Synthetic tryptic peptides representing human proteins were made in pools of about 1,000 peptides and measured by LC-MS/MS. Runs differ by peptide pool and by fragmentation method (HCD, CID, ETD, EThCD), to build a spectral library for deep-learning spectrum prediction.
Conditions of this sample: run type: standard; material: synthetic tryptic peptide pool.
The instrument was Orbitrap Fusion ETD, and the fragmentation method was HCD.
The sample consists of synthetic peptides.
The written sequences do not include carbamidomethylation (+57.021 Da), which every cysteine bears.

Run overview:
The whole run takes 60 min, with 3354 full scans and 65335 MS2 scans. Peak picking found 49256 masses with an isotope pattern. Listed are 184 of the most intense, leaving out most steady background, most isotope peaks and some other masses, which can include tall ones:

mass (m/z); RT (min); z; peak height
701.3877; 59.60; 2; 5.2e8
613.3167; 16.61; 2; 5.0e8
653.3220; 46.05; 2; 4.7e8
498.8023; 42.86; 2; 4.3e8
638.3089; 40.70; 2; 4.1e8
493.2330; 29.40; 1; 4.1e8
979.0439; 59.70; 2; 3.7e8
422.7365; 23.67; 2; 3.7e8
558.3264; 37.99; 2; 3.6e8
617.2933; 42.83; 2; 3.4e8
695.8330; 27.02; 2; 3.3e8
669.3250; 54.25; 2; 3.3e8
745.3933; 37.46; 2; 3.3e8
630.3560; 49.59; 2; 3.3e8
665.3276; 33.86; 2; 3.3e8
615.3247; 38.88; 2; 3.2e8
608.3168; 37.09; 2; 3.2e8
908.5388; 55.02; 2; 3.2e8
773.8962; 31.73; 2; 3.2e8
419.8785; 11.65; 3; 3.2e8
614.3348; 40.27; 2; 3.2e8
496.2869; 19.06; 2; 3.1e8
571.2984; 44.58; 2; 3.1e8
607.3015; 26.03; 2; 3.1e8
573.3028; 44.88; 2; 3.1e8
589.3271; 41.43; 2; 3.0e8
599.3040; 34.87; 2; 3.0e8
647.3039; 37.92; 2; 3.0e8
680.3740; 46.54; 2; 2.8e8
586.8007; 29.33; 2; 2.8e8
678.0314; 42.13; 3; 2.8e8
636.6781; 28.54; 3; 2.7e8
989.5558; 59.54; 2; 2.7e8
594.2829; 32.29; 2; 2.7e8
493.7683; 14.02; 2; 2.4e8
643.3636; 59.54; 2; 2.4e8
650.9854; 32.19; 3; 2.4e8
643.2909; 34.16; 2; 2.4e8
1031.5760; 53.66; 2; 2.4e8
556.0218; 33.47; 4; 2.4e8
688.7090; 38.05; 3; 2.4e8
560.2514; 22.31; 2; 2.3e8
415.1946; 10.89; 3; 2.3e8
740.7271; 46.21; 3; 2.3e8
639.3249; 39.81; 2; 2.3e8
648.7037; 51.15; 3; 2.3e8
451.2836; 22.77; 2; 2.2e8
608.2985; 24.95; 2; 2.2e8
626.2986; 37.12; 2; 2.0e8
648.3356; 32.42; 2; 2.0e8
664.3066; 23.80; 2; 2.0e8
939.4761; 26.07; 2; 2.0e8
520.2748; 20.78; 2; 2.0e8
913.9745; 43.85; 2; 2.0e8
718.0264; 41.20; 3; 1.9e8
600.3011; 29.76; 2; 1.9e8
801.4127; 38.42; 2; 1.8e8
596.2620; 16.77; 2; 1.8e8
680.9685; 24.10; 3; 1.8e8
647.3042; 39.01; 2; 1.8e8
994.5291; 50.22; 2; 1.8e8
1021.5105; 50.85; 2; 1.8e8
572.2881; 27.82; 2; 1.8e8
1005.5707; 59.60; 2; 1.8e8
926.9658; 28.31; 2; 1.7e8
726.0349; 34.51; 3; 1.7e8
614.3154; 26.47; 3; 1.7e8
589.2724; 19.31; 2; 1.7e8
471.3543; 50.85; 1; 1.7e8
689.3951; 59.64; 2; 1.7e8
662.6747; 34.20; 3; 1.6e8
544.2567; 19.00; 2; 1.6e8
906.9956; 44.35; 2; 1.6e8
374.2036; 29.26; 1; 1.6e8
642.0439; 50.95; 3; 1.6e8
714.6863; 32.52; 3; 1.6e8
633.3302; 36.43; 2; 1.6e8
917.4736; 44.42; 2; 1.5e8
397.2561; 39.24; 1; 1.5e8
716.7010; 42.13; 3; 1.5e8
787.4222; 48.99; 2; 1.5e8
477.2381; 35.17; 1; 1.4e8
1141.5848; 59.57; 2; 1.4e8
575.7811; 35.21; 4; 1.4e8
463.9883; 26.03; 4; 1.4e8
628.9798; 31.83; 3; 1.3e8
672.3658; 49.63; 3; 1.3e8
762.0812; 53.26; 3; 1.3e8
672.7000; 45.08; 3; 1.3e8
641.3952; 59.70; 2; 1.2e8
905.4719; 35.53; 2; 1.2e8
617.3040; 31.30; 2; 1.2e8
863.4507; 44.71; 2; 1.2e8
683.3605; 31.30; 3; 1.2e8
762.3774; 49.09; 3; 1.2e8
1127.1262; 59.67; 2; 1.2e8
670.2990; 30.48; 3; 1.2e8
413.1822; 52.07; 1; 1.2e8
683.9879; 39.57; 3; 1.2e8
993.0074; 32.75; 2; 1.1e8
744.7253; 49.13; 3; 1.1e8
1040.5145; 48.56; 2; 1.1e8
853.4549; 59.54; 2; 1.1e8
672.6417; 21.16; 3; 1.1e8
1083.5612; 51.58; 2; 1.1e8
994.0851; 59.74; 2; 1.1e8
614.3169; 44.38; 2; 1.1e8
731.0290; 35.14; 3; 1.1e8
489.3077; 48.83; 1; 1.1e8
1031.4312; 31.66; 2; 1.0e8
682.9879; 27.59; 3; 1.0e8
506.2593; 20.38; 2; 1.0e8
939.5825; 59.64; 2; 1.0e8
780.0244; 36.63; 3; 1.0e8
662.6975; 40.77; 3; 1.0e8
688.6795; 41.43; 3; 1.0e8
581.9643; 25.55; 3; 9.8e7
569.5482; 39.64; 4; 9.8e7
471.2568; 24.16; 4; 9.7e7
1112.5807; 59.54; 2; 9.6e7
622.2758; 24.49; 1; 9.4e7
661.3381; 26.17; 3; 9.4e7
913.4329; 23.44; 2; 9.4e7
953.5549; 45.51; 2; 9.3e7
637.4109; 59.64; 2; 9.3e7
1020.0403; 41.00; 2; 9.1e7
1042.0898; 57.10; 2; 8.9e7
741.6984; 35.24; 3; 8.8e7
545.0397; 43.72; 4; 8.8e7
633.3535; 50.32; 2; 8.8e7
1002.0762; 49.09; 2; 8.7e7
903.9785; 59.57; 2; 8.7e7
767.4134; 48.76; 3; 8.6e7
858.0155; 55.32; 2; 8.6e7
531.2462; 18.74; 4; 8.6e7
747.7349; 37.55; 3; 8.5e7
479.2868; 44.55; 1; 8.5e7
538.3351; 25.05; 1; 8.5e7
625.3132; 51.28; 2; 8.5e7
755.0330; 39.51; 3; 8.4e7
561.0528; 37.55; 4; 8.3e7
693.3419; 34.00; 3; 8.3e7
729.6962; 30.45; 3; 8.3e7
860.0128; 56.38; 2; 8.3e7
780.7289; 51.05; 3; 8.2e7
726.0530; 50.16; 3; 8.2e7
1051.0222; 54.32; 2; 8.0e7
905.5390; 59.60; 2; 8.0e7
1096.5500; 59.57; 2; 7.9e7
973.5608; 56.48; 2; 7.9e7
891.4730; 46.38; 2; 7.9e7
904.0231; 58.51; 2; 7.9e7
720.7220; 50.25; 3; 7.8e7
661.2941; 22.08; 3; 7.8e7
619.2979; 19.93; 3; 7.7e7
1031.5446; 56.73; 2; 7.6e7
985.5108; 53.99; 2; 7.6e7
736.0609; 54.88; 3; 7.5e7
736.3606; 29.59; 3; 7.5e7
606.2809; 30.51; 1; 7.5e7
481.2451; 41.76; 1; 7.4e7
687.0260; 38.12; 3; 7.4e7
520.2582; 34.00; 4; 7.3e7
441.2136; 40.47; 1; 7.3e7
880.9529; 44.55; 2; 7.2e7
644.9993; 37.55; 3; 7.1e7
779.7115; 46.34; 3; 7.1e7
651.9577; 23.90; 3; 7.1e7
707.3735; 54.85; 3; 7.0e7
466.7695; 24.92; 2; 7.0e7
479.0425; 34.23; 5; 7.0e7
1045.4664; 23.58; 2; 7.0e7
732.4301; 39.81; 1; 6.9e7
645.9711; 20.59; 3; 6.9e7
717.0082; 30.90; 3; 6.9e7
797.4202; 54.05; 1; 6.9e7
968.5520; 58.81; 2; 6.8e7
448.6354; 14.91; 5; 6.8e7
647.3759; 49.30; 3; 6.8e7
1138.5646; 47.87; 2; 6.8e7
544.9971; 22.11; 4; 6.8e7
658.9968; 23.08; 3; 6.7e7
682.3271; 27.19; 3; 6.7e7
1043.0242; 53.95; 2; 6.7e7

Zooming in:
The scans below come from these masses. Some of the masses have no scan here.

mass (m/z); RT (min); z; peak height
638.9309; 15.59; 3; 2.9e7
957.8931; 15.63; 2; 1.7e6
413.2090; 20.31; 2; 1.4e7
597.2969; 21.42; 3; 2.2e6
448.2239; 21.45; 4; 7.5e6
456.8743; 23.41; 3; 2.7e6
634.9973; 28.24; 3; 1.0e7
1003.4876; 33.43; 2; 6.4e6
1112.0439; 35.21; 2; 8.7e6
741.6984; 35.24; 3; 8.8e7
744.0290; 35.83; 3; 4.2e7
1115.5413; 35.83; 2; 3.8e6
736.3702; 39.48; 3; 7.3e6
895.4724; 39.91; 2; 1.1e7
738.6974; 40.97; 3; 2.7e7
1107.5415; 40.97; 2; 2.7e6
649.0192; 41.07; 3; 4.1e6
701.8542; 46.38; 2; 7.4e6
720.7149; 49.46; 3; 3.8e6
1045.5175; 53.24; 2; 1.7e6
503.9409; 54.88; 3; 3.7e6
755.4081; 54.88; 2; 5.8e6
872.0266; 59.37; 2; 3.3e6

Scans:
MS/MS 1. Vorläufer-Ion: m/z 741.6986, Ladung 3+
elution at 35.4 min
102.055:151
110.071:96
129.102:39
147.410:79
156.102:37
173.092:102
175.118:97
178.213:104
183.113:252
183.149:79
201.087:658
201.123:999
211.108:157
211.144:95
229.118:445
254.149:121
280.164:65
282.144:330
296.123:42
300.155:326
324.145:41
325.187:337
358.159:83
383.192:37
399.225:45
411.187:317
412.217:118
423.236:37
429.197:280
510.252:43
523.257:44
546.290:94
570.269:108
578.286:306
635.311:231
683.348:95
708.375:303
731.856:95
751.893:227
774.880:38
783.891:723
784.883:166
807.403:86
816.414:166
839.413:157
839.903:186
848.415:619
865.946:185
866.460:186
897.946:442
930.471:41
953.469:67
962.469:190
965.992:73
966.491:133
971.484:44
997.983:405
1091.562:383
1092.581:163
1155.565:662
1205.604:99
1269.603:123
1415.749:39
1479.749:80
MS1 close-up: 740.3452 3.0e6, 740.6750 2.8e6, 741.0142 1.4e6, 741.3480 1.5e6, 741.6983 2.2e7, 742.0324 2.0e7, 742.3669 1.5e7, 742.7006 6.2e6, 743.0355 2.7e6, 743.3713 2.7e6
Ion assignments: 175.118 y1 +R, 423.236 y3 +TF, 570.269 y4 +M[Oxidation], 683.348 y5 +I, 971.484 y7 +CK, 1155.565 y9 +PS, 578.286 y9++, 1269.603 y10 +N, 635.311 y10++, 1479.749 y12 +PL, 783.891 y13++ +S, 848.415 y14++ +E, 897.946 y15++ +V, 962.469 y16++ +E, 997.983 y17++ +A, 229.118 b2 +EV, 300.155 b3 +A, 429.197 b4 +E, 953.469 y7-H2O, 1091.562 y9-CH4SO, 546.290 y9-CH4SO++, 1205.604 y10-CH4SO, 1415.749 y12-CH4SO, 731.856 y12-NH3++, 751.893 y13-CH4SO++, 774.880 y13-H2O++, 816.414 y14-CH4SO++, 839.413 y14-H2O++, 839.903 y14-NH3++, 865.946 y15-CH4SO++, 930.471 y16-CH4SO++, 965.992 y17-CH4SO++, 211.108 b2-H2O, 282.144 b3-H2O, 411.187 b4-H2O, 510.252 b5-H2O, 102.055 a1, 201.123 a2, 173.092 int(AE-CO), 183.149 int(PL-CO), 201.087 int(AE), 211.144 int(PL), 325.187 int(PLN), 358.159 int(EVE), 399.225 int(VAEV), 412.217 int(SPLN), 866.460 y15-CH4SO++ isotope, 966.491 y17-CH4SO++ isotope, 1092.581 y9-CH4SO isotope
Ranked matches:
  EVAEVESPLNPSCKIM[Oxidation]TFR, probability 99%

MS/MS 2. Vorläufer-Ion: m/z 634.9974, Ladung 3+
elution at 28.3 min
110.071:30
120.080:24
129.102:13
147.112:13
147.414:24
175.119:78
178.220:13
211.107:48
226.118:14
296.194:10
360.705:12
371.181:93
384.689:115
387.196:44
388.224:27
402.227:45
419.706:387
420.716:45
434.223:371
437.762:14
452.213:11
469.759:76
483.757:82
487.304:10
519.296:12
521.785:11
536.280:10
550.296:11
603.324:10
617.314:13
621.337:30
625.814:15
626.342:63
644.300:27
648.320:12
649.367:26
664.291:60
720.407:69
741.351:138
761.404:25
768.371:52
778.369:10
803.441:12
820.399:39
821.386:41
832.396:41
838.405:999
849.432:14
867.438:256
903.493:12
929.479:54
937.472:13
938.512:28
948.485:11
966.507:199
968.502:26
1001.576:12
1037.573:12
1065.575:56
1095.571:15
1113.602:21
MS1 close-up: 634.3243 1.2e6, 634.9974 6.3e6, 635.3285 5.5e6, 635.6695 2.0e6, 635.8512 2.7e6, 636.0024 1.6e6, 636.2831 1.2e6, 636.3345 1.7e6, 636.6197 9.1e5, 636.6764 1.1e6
Ion assignments: 175.119 y1 +R, 387.196 y3 +PD, 644.300 y5 +QE, 741.351 y6 +P, 371.181 y6++, 838.405 y7 +P, 419.706 y7++, 937.472 y8 +V, 536.280 b5, 649.367 b6 +L, 720.407 b7 +A, 360.705 b7++, 867.438 b8 +M[Oxidation], 434.223 b8++, 966.507 b9 +V, 483.757 b9++, 1065.575 b10 +V, 820.399 y7-H2O, 803.441 b8-CH4SO, 849.432 b8-H2O, 1001.576 b10-CH4SO, 621.337 b12-H2O++, 938.512 a9, 1037.573 a10, 226.118 int(PQ), 296.194 int(VVP), 452.213 int(PPQE), 550.296 int(PTHTL), 664.291 int(PPQEPD), 110.071 imm H
Ranked matches:
  VPTHTLAM[Oxidation]VVPPQEPDR, probability 99%

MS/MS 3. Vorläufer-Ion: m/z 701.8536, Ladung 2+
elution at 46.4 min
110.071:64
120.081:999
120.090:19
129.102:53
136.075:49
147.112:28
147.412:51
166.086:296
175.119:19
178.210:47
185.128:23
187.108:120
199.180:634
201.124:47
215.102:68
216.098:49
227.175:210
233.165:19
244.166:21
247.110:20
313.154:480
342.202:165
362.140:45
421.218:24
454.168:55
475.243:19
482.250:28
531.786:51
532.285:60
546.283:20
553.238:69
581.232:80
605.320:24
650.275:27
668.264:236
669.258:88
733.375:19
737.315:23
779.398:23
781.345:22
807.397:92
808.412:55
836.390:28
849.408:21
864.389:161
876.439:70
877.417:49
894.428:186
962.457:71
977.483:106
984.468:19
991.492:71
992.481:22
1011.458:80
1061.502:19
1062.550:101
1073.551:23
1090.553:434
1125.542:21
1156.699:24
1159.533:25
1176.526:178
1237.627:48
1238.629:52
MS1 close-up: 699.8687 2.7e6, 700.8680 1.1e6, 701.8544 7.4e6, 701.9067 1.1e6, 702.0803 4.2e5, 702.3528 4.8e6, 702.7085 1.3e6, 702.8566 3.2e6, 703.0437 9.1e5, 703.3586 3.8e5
Ion assignments: 166.086 y1 +F, 313.154 y2 +F, 733.375 y6, 1061.502 y9 +VND, 1176.526 y10 +D, 227.175 b2 +II, 342.202 b3 +D, 807.397 b7, 894.428 b8 +S, 991.492 b9 +P, 1090.553 b10 +V, 1237.627 b11 +F, 877.417 b8-NH3, 199.180 a2, 779.398 a7, 1062.550 a10, 187.108 int(DV-CO), 215.102 int(DV), 421.218 int(HSPV), 454.168 int(NDHS), 110.071 imm H, 120.081 imm F, 808.412 b7 isotope, 992.481 b9 isotope, 1238.629 b11 isotope
Ranked matches:
  IIDVNDHSPVFF, probability 99%

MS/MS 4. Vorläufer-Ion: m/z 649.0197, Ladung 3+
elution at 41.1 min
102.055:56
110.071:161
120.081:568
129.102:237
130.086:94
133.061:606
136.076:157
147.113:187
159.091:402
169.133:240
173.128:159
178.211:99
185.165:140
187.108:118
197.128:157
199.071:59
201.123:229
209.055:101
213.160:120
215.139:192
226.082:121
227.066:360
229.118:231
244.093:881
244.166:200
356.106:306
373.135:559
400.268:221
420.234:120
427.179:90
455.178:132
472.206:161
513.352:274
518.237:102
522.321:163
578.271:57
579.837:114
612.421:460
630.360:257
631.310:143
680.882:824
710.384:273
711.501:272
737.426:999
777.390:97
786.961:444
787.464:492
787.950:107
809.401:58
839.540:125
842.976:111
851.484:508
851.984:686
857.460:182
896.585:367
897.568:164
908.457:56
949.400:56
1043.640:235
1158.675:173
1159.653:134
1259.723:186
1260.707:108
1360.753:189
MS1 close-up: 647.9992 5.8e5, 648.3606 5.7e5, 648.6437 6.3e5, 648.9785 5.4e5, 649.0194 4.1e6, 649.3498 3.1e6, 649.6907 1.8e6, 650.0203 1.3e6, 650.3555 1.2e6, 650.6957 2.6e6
Ion assignments: 147.113 y1 +K, 244.166 y2 +P, 400.268 y3 +R, 513.352 y4 +L, 612.421 y5 +V, 839.540 y7 +QV, 1043.640 y9 +FG, 522.321 y9++, 1158.675 y10 +D, 579.837 y10++, 1259.723 y11 +T, 630.360 y11++, 1360.753 y12 +T, 680.882 y12++, 737.426 y13++ +I, 786.961 y14++ +V, 851.484 y15++ +E, 244.093 b2 +DQ, 373.135 b3 +E, 472.206 b4 +V, 129.102 y1-H2O, 130.086 y1-NH3, 842.976 y15-NH3++, 226.082 b2-H2O, 227.066 b2-NH3, 356.106 b3-NH3, 455.178 b4-NH3, 185.165 int(VI-CO), 197.128 int(IT-H2O), 201.123 int(EV-CO), 213.160 int(VI), 215.139 int(IT), 229.118 int(EV), 102.055 imm E, 120.081 imm F, 787.464 y14++ isotope, 851.984 y15++ isotope, 1260.707 y11 isotope
Ranked matches:
  DQEVITTDFGQVVLRPK, probability 99%

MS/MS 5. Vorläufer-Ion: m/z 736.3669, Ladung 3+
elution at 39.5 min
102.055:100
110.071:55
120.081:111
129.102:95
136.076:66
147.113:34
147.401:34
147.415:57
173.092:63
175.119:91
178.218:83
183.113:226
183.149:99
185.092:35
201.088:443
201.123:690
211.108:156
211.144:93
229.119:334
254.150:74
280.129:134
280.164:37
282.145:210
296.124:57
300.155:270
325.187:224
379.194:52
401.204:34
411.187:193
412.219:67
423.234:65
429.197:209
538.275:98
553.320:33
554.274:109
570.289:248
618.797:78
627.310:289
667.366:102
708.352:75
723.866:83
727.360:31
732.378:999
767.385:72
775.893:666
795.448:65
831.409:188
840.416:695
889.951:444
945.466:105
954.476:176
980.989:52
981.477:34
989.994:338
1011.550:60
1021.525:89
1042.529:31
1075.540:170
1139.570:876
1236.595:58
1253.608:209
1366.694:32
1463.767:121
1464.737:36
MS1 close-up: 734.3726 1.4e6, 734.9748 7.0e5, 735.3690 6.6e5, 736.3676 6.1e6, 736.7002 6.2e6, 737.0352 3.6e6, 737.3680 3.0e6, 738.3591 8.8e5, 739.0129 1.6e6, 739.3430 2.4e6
Compared with scan 1, the neutral mass is about 16.00 Da lighter. Shared peaks include scan 1's b2, b3, b4, y1 and y3. Moved by the same mass, divided by the ion's charge: scan 1's y4 to 554.274, y5 to 667.366, y9 to 1139.570, y9++ to 570.289, y10 to 1253.608.
Ion assignments: 175.119 y1 +R, 423.234 y3 +TF, 554.274 y4 +M, 667.366 y5 +I, 795.448 y6 +K, 1042.529 y8 +SC, 1139.570 y9 +P, 570.289 y9++, 1253.608 y10 +N, 627.310 y10++, 1366.694 y11 +L, 1463.767 y12 +P, 732.378 y12++, 775.893 y13++ +S, 840.416 y14++ +E, 889.951 y15++ +V, 989.994 y17++ +AE, 229.119 b2 +EV, 300.155 b3 +A, 429.197 b4 +E, 954.476 b9, 1236.595 y10-NH3, 618.797 y10-NH3++, 723.866 y12-NH3++, 767.385 y13-NH3++, 831.409 y14-H2O++, 945.466 y16-H2O++, 980.989 y17-H2O++, 981.477 y17-NH3++, 211.108 b2-H2O, 282.145 b3-H2O, 411.187 b4-H2O, 102.055 a1, 201.123 a2, 401.204 a4, 173.092 int(AE-CO), 183.149 int(PL-CO), 185.092 int(SP), 201.088 int(AE), 211.144 int(PL), 325.187 int(PLN), 412.219 int(SPLN), 120.081 imm F
Ranked matches:
  EVAEVESPLNPSCKIMTFR, probability 99%

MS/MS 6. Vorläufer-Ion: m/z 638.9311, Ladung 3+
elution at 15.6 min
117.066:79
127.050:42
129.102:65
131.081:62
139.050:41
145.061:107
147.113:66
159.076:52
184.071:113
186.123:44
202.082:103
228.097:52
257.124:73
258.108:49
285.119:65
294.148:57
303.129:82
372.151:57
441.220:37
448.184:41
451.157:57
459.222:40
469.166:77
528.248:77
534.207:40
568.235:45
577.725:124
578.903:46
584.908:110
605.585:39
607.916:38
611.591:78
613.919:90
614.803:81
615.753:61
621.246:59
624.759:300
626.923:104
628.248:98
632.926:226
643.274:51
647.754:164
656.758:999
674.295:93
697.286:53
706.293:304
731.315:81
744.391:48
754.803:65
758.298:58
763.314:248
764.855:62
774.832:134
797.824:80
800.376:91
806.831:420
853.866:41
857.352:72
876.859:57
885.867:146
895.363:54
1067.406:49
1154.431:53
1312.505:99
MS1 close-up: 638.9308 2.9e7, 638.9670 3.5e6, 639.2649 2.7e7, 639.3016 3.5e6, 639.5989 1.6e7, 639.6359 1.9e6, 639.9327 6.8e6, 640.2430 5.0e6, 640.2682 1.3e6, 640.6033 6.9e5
Ion assignments: 147.113 y1 +K, 294.148 y2 +M[Oxidation], 441.220 y3 +F, 528.248 y4 +S, 643.274 y5 +D, 758.298 y6 +D, 895.363 y7 +H, 448.184 y7++, 1067.406 y9 +GD, 534.207 y9++, 1154.431 y10 +S, 577.725 y10++, 628.248 y11++ +T, 1312.505 y12 +G, 656.758 y12++, 706.293 y13++ +V, 763.314 y14++ +N, 806.831 y15++ +S, 857.352 y16++ +T, 885.867 y17++ +G, 145.061 b2 +GS, 202.082 b3 +G, 303.129 b4 +T, 129.102 y1-H2O, 624.759 y12-CH4SO++, 647.754 y12-H2O++, 674.295 y13-CH4SO++, 697.286 y13-H2O++, 731.315 y14-CH4SO++, 754.803 y14-NH3++, 774.832 y15-CH4SO++, 797.824 y15-H2O++, 853.866 y17-CH4SO++, 876.859 y17-H2O++, 127.050 b2-H2O, 184.071 b3-H2O, 285.119 b4-H2O, 372.151 b5-H2O, 117.066 a2, 632.926 precursor-H2O+++, 131.081 int(GT-CO), 159.076 int(GT)
Ranked matches:
  GSGTSNVGTSGDHDDSFM[Oxidation]K, probability 99%

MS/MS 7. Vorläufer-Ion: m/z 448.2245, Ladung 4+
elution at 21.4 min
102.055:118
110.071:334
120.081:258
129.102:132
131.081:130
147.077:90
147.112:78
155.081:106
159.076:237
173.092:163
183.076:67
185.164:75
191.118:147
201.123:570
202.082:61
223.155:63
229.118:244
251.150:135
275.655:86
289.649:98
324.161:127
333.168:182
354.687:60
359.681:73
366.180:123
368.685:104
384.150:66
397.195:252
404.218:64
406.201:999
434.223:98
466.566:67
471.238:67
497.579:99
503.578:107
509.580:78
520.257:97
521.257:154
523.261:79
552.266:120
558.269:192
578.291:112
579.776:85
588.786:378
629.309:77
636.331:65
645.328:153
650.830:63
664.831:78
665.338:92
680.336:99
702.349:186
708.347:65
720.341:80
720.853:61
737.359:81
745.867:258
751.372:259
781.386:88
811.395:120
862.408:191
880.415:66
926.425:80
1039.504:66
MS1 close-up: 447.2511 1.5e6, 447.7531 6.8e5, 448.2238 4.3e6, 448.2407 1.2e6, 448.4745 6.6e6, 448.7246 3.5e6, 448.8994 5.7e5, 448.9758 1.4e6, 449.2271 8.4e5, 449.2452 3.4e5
Ion assignments: 147.077 y2 +AG, 811.395 y7, 406.201 y7++, 926.425 y8 +D, 1039.504 y9 +L, 520.257 y9++, 588.786 y10++ +H, 645.328 y11++ +L, 702.349 y12++ +N, 745.867 y13++ +S, 497.579 y13+++, 781.386 y14++ +A, 521.257 y14+++, 229.118 b2 +VE, 751.372 b7, 397.195 y7-H2O++, 579.776 y10-H2O++, 737.359 y13-NH3++, 201.123 a2, 131.081 int(AS-CO), 159.076 int(AS), 202.082 int(SN), 223.155 int(LH-CO), 251.150 int(LH), 366.180 int(HLD), 578.291 int(HRFH), 102.055 imm E, 110.071 imm H, 120.081 imm F
Ranked matches:
  VEASNLHLDHRFHSAG, probability 99%

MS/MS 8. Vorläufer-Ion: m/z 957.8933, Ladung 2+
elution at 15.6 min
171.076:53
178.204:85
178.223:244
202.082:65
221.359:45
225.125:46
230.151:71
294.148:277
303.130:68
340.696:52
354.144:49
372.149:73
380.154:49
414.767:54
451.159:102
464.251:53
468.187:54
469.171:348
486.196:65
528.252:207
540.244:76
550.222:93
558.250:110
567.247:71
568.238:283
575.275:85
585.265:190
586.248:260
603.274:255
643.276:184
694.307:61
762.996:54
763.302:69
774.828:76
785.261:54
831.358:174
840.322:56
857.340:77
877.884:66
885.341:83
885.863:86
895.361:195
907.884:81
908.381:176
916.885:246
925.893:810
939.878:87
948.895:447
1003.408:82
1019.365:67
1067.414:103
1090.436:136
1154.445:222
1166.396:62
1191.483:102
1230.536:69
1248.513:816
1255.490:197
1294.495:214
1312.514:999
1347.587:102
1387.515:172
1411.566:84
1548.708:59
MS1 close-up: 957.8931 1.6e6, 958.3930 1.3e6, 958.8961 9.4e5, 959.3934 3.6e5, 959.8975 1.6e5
Same neutral mass as scan 6, at another charge and at about the same time. The peaks in common include that scan's y5, y7, y9, y10, y12, y14++, y16++ and y17++.
Ion assignments: 294.148 y2 +M[Oxidation]K, 528.252 y4 +SF, 643.276 y5 +D, 895.361 y7 +HD, 1067.414 y9 +GD, 1154.445 y10 +S, 1255.490 y11 +T, 1312.514 y12 +G, 1411.566 y13 +V, 763.302 y14++ +N, 857.340 y16++ +TS, 885.863 y17++ +G, 202.082 b3 +GSG, 303.130 b4 +T, 603.274 b7 +SNV, 1387.515 b15, 230.151 y2-CH4SO, 464.251 y4-CH4SO, 694.307 y6-CH4SO, 1090.436 y10-CH4SO, 1191.483 y11-CH4SO, 1248.513 y12-CH4SO, 1294.495 y12-H2O, 1347.587 y13-CH4SO, 372.149 b5-H2O, 486.196 b6-H2O, 585.265 b7-H2O, 586.248 b7-NH3, 831.358 b10-NH3, 1003.408 b12-NH3, 575.275 a7, 925.893 precursor-CH4SO++, 948.895 precursor-H2O++
Ranked matches:
  GSGTSNVGTSGDHDDSFM[Oxidation]K, probability 99%

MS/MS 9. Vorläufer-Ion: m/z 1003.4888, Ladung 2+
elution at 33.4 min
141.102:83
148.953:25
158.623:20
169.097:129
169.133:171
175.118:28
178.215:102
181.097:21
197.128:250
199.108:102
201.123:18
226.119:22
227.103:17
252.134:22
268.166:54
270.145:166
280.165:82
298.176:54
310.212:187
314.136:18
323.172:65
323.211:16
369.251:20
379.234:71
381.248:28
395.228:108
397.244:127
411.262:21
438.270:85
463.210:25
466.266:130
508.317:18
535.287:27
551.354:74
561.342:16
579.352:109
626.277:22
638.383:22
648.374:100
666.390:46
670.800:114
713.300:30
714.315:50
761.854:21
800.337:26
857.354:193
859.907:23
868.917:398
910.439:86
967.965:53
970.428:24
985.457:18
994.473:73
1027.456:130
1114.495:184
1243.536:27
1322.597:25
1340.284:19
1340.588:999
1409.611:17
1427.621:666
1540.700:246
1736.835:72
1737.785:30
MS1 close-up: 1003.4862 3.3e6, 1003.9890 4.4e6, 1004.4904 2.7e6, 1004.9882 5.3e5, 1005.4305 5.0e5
Ion assignments: 175.118 y1 +R, 463.210 y3 +QC, 626.277 y4 +Y, 713.300 y5 +S, 800.337 y6 +S, 857.354 y7 +G, 970.428 y8 +I, 1027.456 y9 +G, 1114.495 y10 +S, 1243.536 y11 +E, 1340.588 y12 +P, 670.800 y12++, 1427.621 y13 +S, 714.315 y13++, 1540.700 y14 +L, 1736.835 y16 +PV, 868.917 y16++, 967.965 y18++ +PT, 169.097 b2 +AP, 270.145 b3 +T, 466.266 b5 +PV, 579.352 b6 +L, 666.390 b7 +S, 1322.597 y12-H2O, 1409.611 y13-H2O, 761.854 y14-H2O++, 859.907 y16-H2O++, 910.439 y17-H2O++, 252.134 b3-H2O, 561.342 b6-H2O, 648.374 b7-H2O, 141.102 a2, 438.270 a5, 551.354 a6, 638.383 a7, 994.473 precursor-H2O++, 169.133 int(PV-CO), 181.097 int(PT-H2O), 197.128 int(PV), 199.108 int(PT), 201.123 int(LS), 227.103 int(PE), 280.165 int(TPV-H2O), 298.176 int(TPV), 310.212 int(PVL), 314.136 int(SPE), 395.228 int(PTPV), 397.244 int(PVLS), 411.262 int(TPVL), 508.317 int(PTPVL)
Ranked matches:
  APTPVLSPESGIGSSYQCR, probability 99%

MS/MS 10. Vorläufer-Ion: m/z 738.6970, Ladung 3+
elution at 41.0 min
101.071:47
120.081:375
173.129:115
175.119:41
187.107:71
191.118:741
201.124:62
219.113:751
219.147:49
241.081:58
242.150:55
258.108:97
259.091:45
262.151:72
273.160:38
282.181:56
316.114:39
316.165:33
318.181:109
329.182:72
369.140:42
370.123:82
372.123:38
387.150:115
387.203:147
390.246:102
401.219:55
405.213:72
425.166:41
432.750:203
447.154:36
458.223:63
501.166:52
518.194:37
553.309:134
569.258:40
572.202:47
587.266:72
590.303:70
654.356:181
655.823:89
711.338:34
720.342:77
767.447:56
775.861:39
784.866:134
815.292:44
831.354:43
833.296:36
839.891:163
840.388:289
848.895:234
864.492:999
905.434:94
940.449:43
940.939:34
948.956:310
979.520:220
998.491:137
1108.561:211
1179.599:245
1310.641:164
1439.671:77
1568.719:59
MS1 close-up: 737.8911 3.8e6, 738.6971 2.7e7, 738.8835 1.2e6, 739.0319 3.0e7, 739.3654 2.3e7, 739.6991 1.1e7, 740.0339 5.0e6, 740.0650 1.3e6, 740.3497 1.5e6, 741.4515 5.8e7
Ion assignments: 175.119 y1 +R, 262.151 y2 +S, 390.246 y3 +K, 553.309 y4 +Y, 654.356 y5 +T, 767.447 y6 +L, 864.492 y7 +P, 432.750 y7++, 979.520 y8 +D, 1108.561 y9 +E, 1179.599 y10 +A, 590.303 y10++, 1310.641 y11 +M, 655.823 y11++, 1439.671 y12 +E, 720.342 y12++, 1568.719 y13 +E, 784.866 y13++, 848.895 y14++ +Q, 905.434 y15++ +I, 948.956 y16++ +S, 998.491 y17++ +V, 219.113 b2 +AF, 318.181 b3 +V, 405.213 b4 +S, 711.338 y12-H2O++, 775.861 y13-H2O++, 839.891 y14-H2O++, 840.388 y14-NH3++, 387.203 b4-H2O, 191.118 a2, 173.129 int(SI-CO), 187.107 int(VS), 201.124 int(SI), 241.081 int(EE-H2O), 242.150 int(IQ), 258.108 int(QE), 259.091 int(EE), 316.114 int(AED), 329.182 int(SIQ), 369.140 int(QEE-H2O), 387.150 int(QEE), 447.154 int(MAED), 458.223 int(SIQE), 518.194 int(QEEM), 101.071 imm Q, 120.081 imm F
Ranked matches:
  AFVSIQEEMAEDPLTYKSR, probability 99%

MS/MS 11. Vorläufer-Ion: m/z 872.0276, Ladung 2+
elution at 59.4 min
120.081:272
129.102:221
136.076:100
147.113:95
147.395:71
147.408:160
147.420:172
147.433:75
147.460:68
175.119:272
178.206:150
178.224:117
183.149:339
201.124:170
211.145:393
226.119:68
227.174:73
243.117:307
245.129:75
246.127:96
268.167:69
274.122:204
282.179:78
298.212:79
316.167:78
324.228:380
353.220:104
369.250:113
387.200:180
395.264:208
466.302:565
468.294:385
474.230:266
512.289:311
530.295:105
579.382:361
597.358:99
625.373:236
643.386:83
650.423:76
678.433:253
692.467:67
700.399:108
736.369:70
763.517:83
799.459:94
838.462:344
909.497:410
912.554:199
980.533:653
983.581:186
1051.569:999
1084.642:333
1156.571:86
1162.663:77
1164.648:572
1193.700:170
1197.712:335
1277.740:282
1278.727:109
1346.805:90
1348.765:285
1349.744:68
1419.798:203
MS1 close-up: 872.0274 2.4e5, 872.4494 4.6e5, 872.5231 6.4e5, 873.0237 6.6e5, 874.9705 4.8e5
Ion assignments: 175.119 y1 +R, 468.294 y4 +PPV, 678.433 y6 +PL, 838.462 y7 +C, 909.497 y8 +A, 980.533 y9 +A, 1051.569 y10 +A, 1164.648 y11 +L, 1277.740 y12 +L, 1348.765 y13 +A, 1419.798 y14 +A, 211.145 b2 +PL, 324.228 b3 +L, 395.264 b4 +A, 466.302 b5 +A, 579.382 b6 +L, 692.467 b7 +L, 763.517 b8 +A, 1162.663 b12, 183.149 a2, 227.174 int(LL), 298.212 int(LLA), 369.250 int(LLAA), 1278.727 y12 isotope
Ranked matches:
  PLLAALLAAACPLPPVR, probability 90%

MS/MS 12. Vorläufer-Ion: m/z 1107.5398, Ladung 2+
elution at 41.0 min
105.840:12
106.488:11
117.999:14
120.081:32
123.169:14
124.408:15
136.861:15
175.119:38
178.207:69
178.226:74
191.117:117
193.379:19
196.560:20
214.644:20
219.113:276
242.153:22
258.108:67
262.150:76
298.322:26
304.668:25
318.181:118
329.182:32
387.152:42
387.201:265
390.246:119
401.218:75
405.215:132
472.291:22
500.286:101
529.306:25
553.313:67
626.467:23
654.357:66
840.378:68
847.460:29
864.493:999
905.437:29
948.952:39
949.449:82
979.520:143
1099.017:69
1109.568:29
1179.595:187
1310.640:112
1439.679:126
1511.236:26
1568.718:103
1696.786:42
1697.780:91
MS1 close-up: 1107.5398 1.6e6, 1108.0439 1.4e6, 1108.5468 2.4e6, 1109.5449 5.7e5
Same neutral mass as scan 10, at another charge and at about the same time. The peaks in common include that scan's y7, y8, y10, y11, y12, y13, y15++ and y16++.
Ion assignments: 175.119 y1 +R, 262.150 y2 +S, 390.246 y3 +K, 553.313 y4 +Y, 654.357 y5 +T, 864.493 y7 +PL, 979.520 y8 +D, 1179.595 y10 +AE, 1310.640 y11 +M, 1439.679 y12 +E, 1568.718 y13 +E, 1696.786 y14 +Q, 905.437 y15++ +I, 948.952 y16++ +S, 219.113 b2 +AF, 318.181 b3 +V, 405.215 b4 +S, 847.460 y7-NH3, 840.378 y14-NH3++, 387.201 b4-H2O, 500.286 b5-H2O, 191.117 a2, 1099.017 precursor-NH3++, 242.153 int(IQ), 258.108 int(QE), 329.182 int(SIQ), 387.152 int(QEE), 120.081 imm F, 949.449 y16++ isotope
Ranked matches:
  AFVSIQEEMAEDPLTYKSR, probability 99%

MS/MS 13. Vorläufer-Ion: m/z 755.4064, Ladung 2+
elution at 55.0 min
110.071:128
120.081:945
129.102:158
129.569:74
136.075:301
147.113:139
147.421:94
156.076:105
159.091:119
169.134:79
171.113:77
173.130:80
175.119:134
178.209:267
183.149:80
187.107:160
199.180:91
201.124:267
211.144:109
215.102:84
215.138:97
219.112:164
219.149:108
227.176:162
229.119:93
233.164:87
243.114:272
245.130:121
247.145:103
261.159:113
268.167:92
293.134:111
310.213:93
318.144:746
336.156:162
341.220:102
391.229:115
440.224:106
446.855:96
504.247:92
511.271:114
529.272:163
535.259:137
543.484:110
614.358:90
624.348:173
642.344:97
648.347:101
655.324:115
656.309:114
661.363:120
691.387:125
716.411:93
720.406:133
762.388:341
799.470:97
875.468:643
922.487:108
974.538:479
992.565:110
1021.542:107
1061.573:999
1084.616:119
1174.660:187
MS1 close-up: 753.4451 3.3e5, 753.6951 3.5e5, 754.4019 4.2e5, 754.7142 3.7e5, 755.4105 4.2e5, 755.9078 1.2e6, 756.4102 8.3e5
Ion assignments: 156.076 y1 +H, 293.134 y2 +H, 535.259 y4 +LE, 648.347 y5 +L, 762.388 y6 +N, 875.468 y7 +I, 974.538 y8 +V, 1061.573 y9 +S, 1174.660 y10 +L, 661.363 y11++ +F, 336.156 b3 +STF, 318.144 b3-H2O, 173.130 int(LS-CO), 187.107 int(SV), 199.180 int(LL-CO), 201.124 int(LS), 227.176 int(LL), 233.164 int(FL-CO), 261.159 int(FL), 341.220 int(INL), 110.071 imm H, 120.081 imm F
Ranked matches:
  STFLSVINLLEHH, probability 99%

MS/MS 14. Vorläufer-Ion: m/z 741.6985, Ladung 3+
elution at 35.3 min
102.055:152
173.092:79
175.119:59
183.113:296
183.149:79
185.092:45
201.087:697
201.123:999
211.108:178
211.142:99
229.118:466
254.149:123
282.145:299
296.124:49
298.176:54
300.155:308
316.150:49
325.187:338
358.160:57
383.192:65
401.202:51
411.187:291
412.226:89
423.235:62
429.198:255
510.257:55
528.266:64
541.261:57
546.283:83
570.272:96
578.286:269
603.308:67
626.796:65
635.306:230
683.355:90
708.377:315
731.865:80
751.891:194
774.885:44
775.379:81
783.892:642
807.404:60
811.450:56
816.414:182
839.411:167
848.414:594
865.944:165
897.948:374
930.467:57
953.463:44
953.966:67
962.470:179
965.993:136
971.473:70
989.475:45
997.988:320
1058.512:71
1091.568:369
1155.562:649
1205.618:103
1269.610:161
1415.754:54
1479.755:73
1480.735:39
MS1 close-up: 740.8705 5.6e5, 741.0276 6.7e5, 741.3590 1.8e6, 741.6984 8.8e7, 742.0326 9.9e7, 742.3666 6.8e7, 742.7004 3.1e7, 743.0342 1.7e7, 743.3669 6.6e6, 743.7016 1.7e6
Same precursor as scan 1 and at about the same time. Recurring here: that scan's y10, y10++, y12, y13++, y14++, y15++, y16++ and y17++.
Ion assignments: 175.119 y1 +R, 423.235 y3 +TF, 570.272 y4 +M[Oxidation], 683.355 y5 +I, 811.450 y6 +K, 971.473 y7 +C, 1058.512 y8 +S, 1155.562 y9 +P, 578.286 y9++, 1269.610 y10 +N, 635.306 y10++, 1479.755 y12 +PL, 783.892 y13++ +S, 848.414 y14++ +E, 897.948 y15++ +V, 962.470 y16++ +E, 997.988 y17++ +A, 229.118 b2 +EV, 300.155 b3 +A, 429.198 b4 +E, 528.266 b5 +V, 953.463 y7-H2O, 1091.568 y9-CH4SO, 546.283 y9-CH4SO++, 1205.618 y10-CH4SO, 603.308 y10-CH4SO++, 626.796 y10-NH3++, 1415.754 y12-CH4SO, 731.865 y12-NH3++, 751.891 y13-CH4SO++, 774.885 y13-H2O++, 775.379 y13-NH3++, 816.414 y14-CH4SO++, 839.411 y14-H2O++, 865.944 y15-CH4SO++, 930.467 y16-CH4SO++, 965.993 y17-CH4SO++, 989.475 y17-NH3++, 211.108 b2-H2O, 282.145 b3-H2O, 411.187 b4-H2O, 510.257 b5-H2O, 102.055 a1, 201.123 a2, 401.202 a4, 173.092 int(AE-CO), 183.149 int(PL-CO), 185.092 int(SP), 201.087 int(AE), 211.142 int(PL), 298.176 int(SPL), 316.150 int(VES), 325.187 int(PLN), 358.160 int(EVE), 412.226 int(SPLN), 1480.735 y12 isotope
Ranked matches:
  EVAEVESPLNPSCKIM[Oxidation]TFR, probability 99%

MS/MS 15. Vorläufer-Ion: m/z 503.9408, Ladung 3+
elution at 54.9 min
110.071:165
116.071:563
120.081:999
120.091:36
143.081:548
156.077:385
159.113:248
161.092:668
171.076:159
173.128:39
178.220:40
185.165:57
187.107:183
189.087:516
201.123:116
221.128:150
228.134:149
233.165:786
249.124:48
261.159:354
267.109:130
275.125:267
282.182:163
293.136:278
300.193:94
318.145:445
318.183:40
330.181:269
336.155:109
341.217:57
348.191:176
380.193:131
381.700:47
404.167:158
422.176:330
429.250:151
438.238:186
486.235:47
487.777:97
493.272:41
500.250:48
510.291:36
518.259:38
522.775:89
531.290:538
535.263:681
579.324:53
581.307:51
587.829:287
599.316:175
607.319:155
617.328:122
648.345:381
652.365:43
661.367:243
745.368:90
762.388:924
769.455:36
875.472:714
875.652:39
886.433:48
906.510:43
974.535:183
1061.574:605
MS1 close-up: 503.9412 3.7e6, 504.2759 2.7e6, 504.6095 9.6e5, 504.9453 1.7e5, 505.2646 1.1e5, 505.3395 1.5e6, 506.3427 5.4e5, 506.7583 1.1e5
Same neutral mass as scan 13, at another charge and at about the same time. The peaks in common include scan 13's y2, y4, y5, y6, y7, y8, y9 and y11++.
Ion assignments: 156.077 y1 +H, 293.136 y2 +H, 422.176 y3 +E, 535.263 y4 +L, 648.345 y5 +L, 762.388 y6 +N, 381.700 y6++, 875.472 y7 +I, 438.238 y7++, 974.535 y8 +V, 487.777 y8++, 1061.574 y9 +S, 531.290 y9++, 587.829 y10++ +L, 661.367 y11++ +F, 189.087 b2 +ST, 336.155 b3 +F, 275.125 y2-H2O, 404.167 y3-H2O, 745.368 y6-NH3, 522.775 y9-NH3++, 579.324 y10-NH3++, 652.365 y11-H2O++, 171.076 b2-H2O, 318.145 b3-H2O, 518.259 b5-H2O, 617.328 b6-H2O, 161.092 a2, 159.113 int(SV-CO), 173.128 int(LS-CO), 187.107 int(SV), 201.123 int(LS), 221.128 int(TF-CO), 228.134 int(IN), 233.165 int(FL-CO), 249.124 int(TF), 261.159 int(FL), 267.109 int(EH), 282.182 int(LSV-H2O), 300.193 int(LSV), 330.181 int(FLS-H2O), 341.217 int(INL), 348.191 int(FLS), 380.193 int(LEH), 493.272 int(LLEH), 110.071 imm H, 120.081 imm F
Ranked matches:
  STFLSVINLLEHH, probability 99%

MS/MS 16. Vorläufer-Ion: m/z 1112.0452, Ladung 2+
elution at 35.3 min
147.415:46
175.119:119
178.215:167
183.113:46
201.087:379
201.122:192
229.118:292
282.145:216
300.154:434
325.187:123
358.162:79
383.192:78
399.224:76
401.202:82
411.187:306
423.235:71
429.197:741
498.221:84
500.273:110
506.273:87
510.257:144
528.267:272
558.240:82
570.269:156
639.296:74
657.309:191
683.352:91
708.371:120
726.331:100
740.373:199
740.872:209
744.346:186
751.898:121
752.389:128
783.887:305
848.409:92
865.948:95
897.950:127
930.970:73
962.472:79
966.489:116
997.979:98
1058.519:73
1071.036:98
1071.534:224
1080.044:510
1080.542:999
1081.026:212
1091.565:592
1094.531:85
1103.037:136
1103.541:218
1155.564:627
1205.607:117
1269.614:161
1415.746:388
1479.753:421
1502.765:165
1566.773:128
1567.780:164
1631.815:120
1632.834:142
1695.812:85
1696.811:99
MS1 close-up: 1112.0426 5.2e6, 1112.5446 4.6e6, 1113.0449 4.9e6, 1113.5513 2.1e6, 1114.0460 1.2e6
Same neutral mass as scan 1, in a different charge state and at about the same time. The peaks in common include that scan's y9, y10, y12, y13++, y14++, y15++, y16++ and y17++.
Ion assignments: 175.119 y1 +R, 423.235 y3 +TF, 570.269 y4 +M[Oxidation], 683.352 y5 +I, 1058.519 y8 +SCK, 1155.564 y9 +P, 1269.614 y10 +N, 1479.753 y12 +PL, 740.373 y12++, 1566.773 y13 +S, 783.887 y13++, 1695.812 y14 +E, 848.409 y14++, 897.950 y15++ +V, 962.472 y16++ +E, 997.979 y17++ +A, 229.118 b2 +EV, 300.154 b3 +A, 429.197 b4 +E, 528.267 b5 +V, 657.309 b6 +E, 744.346 b7 +S, 506.273 y4-CH4SO, 1091.565 y9-CH4SO, 1205.607 y10-CH4SO, 1415.746 y12-CH4SO, 708.371 y12-CH4SO++, 1502.765 y13-CH4SO, 751.898 y13-CH4SO++, 1631.815 y14-CH4SO, 865.948 y15-CH4SO++, 282.145 b3-H2O, 411.187 b4-H2O, 510.257 b5-H2O, 639.296 b6-H2O, 726.331 b7-H2O, 201.122 a2, 401.202 a4, 500.273 a5, 1080.044 precursor-CH4SO++, 1103.037 precursor-H2O++, 1103.541 precursor-NH3++, 201.087 int(AE), 325.187 int(PLN), 358.162 int(EVE), 399.224 int(VAEV), 740.872 y12++ isotope, 752.389 y13-CH4SO++ isotope, 1080.542 precursor-CH4SO++ isotope, 1567.780 y13 isotope, 1632.834 y14-CH4SO isotope, 1696.811 y14 isotope
Ranked matches:
  EVAEVESPLNPSCKIM[Oxidation]TFR, probability 99%

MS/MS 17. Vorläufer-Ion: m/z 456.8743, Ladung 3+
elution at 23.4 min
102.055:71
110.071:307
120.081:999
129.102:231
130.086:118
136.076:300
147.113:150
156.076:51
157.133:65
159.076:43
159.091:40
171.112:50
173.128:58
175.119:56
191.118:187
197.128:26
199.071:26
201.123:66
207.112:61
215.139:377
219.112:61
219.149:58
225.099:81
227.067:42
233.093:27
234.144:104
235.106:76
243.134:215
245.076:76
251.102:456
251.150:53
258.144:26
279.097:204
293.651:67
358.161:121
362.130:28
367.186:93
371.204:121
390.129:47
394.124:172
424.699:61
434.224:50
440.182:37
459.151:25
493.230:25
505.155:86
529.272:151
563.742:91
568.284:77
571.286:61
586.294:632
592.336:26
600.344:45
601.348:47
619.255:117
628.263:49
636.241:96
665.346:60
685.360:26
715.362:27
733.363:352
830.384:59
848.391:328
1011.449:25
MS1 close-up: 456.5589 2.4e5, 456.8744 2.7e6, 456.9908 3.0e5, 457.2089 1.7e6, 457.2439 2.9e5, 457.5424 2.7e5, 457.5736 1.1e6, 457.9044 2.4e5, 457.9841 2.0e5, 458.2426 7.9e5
Ion assignments: 147.113 y1 +K, 234.144 y2 +S, 371.204 y3 +H, 529.272 y5 +AS, 586.294 y6 +G, 293.651 y6++, 733.363 y7 +F, 367.186 y7++, 848.391 y8 +D, 424.699 y8++, 1011.449 y9 +Y, 563.742 y10++ +D, 628.263 y11++ +E, 243.134 b2 +LE, 358.161 b3 +D, 129.102 y1-H2O, 130.086 y1-NH3, 568.284 y6-H2O, 830.384 y8-H2O, 619.255 y11-H2O++, 215.139 a2, 159.076 int(AS), 225.099 int(SH), 227.067 int(ED-H2O), 245.076 int(ED), 251.102 int(DY-CO), 279.097 int(DY), 394.124 int(DYD), 102.055 imm E, 110.071 imm H, 120.081 imm F, 136.076 imm Y
Ranked matches:
  LEDYDFGASHSK, probability 99%

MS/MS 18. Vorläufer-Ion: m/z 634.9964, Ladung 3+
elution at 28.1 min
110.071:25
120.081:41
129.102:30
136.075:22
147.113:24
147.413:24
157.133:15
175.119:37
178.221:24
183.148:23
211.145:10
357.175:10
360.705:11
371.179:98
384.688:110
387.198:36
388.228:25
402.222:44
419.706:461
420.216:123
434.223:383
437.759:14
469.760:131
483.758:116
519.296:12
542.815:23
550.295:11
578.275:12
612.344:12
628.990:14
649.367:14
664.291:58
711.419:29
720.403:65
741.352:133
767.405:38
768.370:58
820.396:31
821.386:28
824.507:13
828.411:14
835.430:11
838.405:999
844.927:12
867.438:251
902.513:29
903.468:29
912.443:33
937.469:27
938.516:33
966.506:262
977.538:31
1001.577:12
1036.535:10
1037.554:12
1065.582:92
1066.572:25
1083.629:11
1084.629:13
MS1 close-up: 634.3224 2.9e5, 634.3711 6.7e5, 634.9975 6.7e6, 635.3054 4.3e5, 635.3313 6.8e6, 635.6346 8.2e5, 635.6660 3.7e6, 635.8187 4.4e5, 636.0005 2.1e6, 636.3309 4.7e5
Same precursor as scan 2 and at about the same time. Shared peaks include that scan's b10, y1, y3, y6, y6++, y7, y7++ and y8.
Ion assignments: 175.119 y1 +R, 387.198 y3 +PD, 741.352 y6 +PQE, 371.179 y6++, 838.405 y7 +P, 419.706 y7++, 937.469 y8 +V, 1036.535 y9 +V, 649.367 b6, 720.403 b7 +A, 360.705 b7++, 867.438 b8 +M[Oxidation], 434.223 b8++, 966.506 b9 +V, 483.758 b9++, 1065.582 b10 +V, 820.396 y7-H2O, 821.386 y7-NH3, 844.927 y15-H2O++, 902.513 b9-CH4SO, 1001.577 b10-CH4SO, 938.516 a9, 628.990 precursor-H2O+++, 550.295 int(PTHTL), 664.291 int(PPQEPD), 110.071 imm H, 1037.554 y9 isotope, 1066.572 b10 isotope
Ranked matches:
  VPTHTLAM[Oxidation]VVPPQEPDR, probability 99%

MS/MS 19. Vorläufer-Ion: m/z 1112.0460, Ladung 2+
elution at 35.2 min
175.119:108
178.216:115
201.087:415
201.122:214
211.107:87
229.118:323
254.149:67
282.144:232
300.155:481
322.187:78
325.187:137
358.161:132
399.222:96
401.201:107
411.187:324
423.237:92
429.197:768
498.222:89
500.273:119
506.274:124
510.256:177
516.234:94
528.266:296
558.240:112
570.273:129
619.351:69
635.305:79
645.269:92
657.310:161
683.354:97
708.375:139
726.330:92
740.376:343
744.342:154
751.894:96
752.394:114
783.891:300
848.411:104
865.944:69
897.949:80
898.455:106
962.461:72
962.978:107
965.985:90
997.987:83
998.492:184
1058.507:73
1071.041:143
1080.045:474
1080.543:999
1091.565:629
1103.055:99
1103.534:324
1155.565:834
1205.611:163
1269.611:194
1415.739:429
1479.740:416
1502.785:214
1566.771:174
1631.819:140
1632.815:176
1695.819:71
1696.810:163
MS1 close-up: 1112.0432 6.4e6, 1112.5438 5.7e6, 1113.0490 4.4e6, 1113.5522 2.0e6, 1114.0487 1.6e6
The same precursor as scan 16 and at about the same time. Recurring here: that scan's y12++, y13, y13++, y14, y14++, y15++, y16++ and y17++.
Ion assignments: 175.119 y1 +R, 322.187 y2 +F, 423.237 y3 +T, 570.273 y4 +M[Oxidation], 683.354 y5 +I, 1058.507 y8 +SCK, 1155.565 y9 +P, 1269.611 y10 +N, 635.305 y10++, 1479.740 y12 +PL, 740.376 y12++, 1566.771 y13 +S, 783.891 y13++, 1695.819 y14 +E, 848.411 y14++, 897.949 y15++ +V, 962.461 y16++ +E, 997.987 y17++ +A, 229.118 b2 +EV, 300.155 b3 +A, 429.197 b4 +E, 528.266 b5 +V, 657.310 b6 +E, 744.342 b7 +S, 506.274 y4-CH4SO, 619.351 y5-CH4SO, 1091.565 y9-CH4SO, 1205.611 y10-CH4SO, 1415.739 y12-CH4SO, 708.375 y12-CH4SO++, 1502.785 y13-CH4SO, 751.894 y13-CH4SO++, 1631.819 y14-CH4SO, 865.944 y15-CH4SO++, 965.985 y17-CH4SO++, 211.107 b2-H2O, 282.144 b3-H2O, 411.187 b4-H2O, 510.256 b5-H2O, 726.330 b7-H2O, 201.122 a2, 401.201 a4, 500.273 a5, 1080.045 precursor-CH4SO++, 1103.534 precursor-NH3++, 201.087 int(AE), 325.187 int(PLN), 358.161 int(EVE), 399.222 int(VAEV), 752.394 y13-CH4SO++ isotope, 898.455 y15++ isotope, 962.978 y16++ isotope, 998.492 y17++ isotope, 1080.543 precursor-CH4SO++ isotope, 1632.815 y14-CH4SO isotope
Ranked matches:
  EVAEVESPLNPSCKIM[Oxidation]TFR, probability 99%

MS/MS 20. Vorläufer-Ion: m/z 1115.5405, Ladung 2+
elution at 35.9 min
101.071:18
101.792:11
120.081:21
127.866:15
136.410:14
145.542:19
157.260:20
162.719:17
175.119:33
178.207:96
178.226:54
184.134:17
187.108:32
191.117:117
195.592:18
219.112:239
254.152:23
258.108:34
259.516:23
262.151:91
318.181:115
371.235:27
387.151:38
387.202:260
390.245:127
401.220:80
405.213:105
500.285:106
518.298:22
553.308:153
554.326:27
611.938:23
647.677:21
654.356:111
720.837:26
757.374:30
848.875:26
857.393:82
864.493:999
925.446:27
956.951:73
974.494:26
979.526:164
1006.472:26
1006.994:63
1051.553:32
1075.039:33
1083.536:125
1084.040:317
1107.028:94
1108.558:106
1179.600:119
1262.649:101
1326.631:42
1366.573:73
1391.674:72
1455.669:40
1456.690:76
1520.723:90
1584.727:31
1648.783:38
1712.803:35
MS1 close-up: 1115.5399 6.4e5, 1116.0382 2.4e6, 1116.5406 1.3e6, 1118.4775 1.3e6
Relative to scan 10, this peptide measures about 16.00 Da heavier. Recurring here: that scan's y2, y3, y4, y5, y7, y8, y9 and y10. Shifted by that mass, divided by the ion's charge: that scan's y11 to 1326.631, y12 to 1455.669, y13 to 1584.727, y16++ to 956.951.
Ion assignments: 175.119 y1 +R, 262.151 y2 +S, 390.245 y3 +K, 553.308 y4 +Y, 654.356 y5 +T, 864.493 y7 +PL, 979.526 y8 +D, 1108.558 y9 +E, 1179.600 y10 +A, 1326.631 y11 +M[Oxidation], 1455.669 y12 +E, 1584.727 y13 +E, 956.951 y16++ +SIQ, 219.112 b2 +AF, 318.181 b3 +V, 405.213 b4 +S, 518.298 b5 +I, 1366.573 b12, 1262.649 y11-CH4SO, 1391.674 y12-CH4SO, 1520.723 y13-CH4SO, 1648.783 y14-CH4SO, 387.202 b4-H2O, 500.285 b5-H2O, 191.117 a2, 1083.536 precursor-CH4SO++, 1107.028 precursor-NH3++, 187.108 int(VS), 258.108 int(QE), 387.151 int(QEE), 101.071 imm Q, 120.081 imm F, 1084.040 precursor-CH4SO++ isotope
Ranked matches:
  AFVSIQEEM[Oxidation]AEDPLTYKSR, probability 99%

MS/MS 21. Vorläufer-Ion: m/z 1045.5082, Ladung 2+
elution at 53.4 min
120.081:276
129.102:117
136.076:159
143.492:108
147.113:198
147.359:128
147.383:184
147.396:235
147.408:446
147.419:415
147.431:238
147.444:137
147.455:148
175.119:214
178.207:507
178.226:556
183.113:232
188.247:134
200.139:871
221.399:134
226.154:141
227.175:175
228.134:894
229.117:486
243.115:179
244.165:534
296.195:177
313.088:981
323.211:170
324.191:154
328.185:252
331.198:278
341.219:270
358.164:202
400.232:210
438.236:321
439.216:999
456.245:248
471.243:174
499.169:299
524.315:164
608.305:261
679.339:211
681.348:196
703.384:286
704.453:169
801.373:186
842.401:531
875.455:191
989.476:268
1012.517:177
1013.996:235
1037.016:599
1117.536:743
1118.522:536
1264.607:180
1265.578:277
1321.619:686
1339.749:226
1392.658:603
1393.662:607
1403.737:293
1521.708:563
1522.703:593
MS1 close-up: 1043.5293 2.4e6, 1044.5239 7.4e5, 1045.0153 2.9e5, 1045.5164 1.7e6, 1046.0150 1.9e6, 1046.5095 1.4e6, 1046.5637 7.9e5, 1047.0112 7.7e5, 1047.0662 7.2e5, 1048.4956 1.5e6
Ion assignments: 147.113 y1 +K, 244.165 y2 +P, 331.198 y3 +S, 608.305 y5 +NY, 679.339 y6 +A, 842.401 y7 +Y, 989.476 y8 +F, 1117.536 y10 +GA, 1264.607 y11 +F, 1321.619 y12 +G, 1392.658 y13 +A, 1521.708 y14 +E, 228.134 b2 +QV, 341.219 b3 +L, 456.245 b4 +D, 129.102 y1-H2O, 226.154 y2-H2O, 323.211 b3-H2O, 324.191 b3-NH3, 438.236 b4-H2O, 439.216 b4-NH3, 681.348 b6-NH3, 1012.517 b10-H2O, 1393.662 b13-H2O, 200.139 a2, 229.117 int(LD), 328.185 int(VLD), 358.164 int(DLE), 471.243 int(LDLE), 120.081 imm F, 136.076 imm Y, 1118.522 y10 isotope, 1522.703 y14 isotope
Ranked matches:
  QVLDLEAGFGAFYANYSPK, probability 90%

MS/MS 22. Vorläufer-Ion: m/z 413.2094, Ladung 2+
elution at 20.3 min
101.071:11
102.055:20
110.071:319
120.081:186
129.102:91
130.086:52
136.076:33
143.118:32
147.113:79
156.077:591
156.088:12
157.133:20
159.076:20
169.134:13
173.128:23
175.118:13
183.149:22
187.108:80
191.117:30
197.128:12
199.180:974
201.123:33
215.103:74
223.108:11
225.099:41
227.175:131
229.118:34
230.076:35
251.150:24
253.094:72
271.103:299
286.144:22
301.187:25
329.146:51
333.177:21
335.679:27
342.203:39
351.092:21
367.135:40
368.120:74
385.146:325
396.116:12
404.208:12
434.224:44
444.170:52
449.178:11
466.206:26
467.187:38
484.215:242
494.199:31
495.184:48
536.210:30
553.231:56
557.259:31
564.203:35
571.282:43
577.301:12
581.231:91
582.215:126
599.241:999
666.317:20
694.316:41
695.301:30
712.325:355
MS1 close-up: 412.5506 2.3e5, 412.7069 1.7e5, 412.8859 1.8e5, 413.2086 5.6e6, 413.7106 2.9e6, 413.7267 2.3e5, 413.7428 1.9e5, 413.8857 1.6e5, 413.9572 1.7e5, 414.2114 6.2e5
Against scan 3, the neutral mass is about 577.29 Da lighter. The peaks in common include scan 3's b2 and b3. Shifted by that mass: that scan's y9 to 484.215 (y4 here), y10 to 599.241 (y5 here).
Ion assignments: 156.077 y1 +H, 271.103 y2 +D, 385.146 y3 +N, 484.215 y4 +V, 599.241 y5 +D, 712.325 y6 +I, 227.175 b2 +II, 342.203 b3 +D, 253.094 y2-H2O, 367.135 y3-H2O, 368.120 y3-NH3, 466.206 y4-H2O, 467.187 y4-NH3, 581.231 y5-H2O, 582.215 y5-NH3, 694.316 y6-H2O, 695.301 y6-NH3, 199.180 a2, 404.208 precursor-H2O++, 187.108 int(DV-CO), 201.123 int(ID-CO), 215.103 int(DV), 229.118 int(ID), 230.076 int(ND), 329.146 int(DVN), 444.170 int(DVND), 110.071 imm H
Ranked matches:
  IIDVNDH, probability 99%

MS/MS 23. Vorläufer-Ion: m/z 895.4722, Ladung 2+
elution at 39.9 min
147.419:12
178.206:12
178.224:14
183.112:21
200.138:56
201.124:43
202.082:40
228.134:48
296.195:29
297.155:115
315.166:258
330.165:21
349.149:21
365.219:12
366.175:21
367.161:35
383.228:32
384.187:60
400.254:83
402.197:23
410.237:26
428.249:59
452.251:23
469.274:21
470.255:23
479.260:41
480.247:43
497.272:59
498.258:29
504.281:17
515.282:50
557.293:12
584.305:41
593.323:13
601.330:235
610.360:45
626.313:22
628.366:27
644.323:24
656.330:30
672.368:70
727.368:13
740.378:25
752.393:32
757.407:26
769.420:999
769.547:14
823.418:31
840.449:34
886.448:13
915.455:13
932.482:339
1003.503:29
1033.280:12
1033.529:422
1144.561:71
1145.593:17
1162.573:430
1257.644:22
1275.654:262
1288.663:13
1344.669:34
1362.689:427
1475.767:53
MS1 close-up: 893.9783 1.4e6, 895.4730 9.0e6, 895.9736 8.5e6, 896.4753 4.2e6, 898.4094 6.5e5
Ion assignments: 504.281 y4, 601.330 y5 +P, 672.368 y6 +A, 769.420 y7 +P, 932.482 y8 +Y, 1033.529 y9 +T, 1162.573 y10 +E, 1275.654 y11 +L, 1362.689 y12 +S, 1475.767 y13 +L, 201.124 b2 +LS, 315.166 b3 +N, 428.249 b4 +L, 515.282 b5 +S, 628.366 b6 +L, 757.407 b7 +E, 330.165 y3-H2O, 584.305 y5-NH3, 752.393 y7-NH3, 915.455 y8-NH3, 1144.561 y10-H2O, 1257.644 y11-H2O, 1344.669 y12-H2O, 183.112 b2-H2O, 297.155 b3-H2O, 410.237 b4-H2O, 497.272 b5-H2O, 498.258 b5-NH3, 610.360 b6-H2O, 740.378 b7-NH3, 840.449 b8-H2O, 1003.503 b9-H2O, 400.254 a4, 200.138 int(NL-CO), 202.082 int(SN), 228.134 int(NL), 402.197 int(SNLS)
Ranked matches:
  LSNLSLETYPAPRESL, probability 99%

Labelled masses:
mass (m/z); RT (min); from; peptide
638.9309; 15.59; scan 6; GSGTSNVGTSGDHDDSFM[Oxidation]K
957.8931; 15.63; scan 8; GSGTSNVGTSGDHDDSFM[Oxidation]K
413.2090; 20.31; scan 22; IIDVNDH
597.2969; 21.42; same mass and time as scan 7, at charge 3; VEASNLHLDHRFHSAG
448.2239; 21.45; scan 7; VEASNLHLDHRFHSAG
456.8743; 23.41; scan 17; LEDYDFGASHSK
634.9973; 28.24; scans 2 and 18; VPTHTLAM[Oxidation]VVPPQEPDR
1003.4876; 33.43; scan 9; APTPVLSPESGIGSSYQCR
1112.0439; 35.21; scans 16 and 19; EVAEVESPLNPSCKIM[Oxidation]TFR
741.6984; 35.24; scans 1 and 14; EVAEVESPLNPSCKIM[Oxidation]TFR
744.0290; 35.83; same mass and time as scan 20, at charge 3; AFVSIQEEM[Oxidation]AEDPLTYKSR
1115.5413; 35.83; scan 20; AFVSIQEEM[Oxidation]AEDPLTYKSR
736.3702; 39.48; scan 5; EVAEVESPLNPSCKIMTFR
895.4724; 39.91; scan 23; LSNLSLETYPAPRESL
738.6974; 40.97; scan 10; AFVSIQEEMAEDPLTYKSR
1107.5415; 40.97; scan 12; AFVSIQEEMAEDPLTYKSR
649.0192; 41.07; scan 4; DQEVITTDFGQVVLRPK
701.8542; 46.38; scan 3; IIDVNDHSPVFF
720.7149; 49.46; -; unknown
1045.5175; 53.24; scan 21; QVLDLEAGFGAFYANYSPK
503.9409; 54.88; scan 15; STFLSVINLLEHH
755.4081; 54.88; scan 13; STFLSVINLLEHH
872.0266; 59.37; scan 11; PLLAALLAAACPLPPVR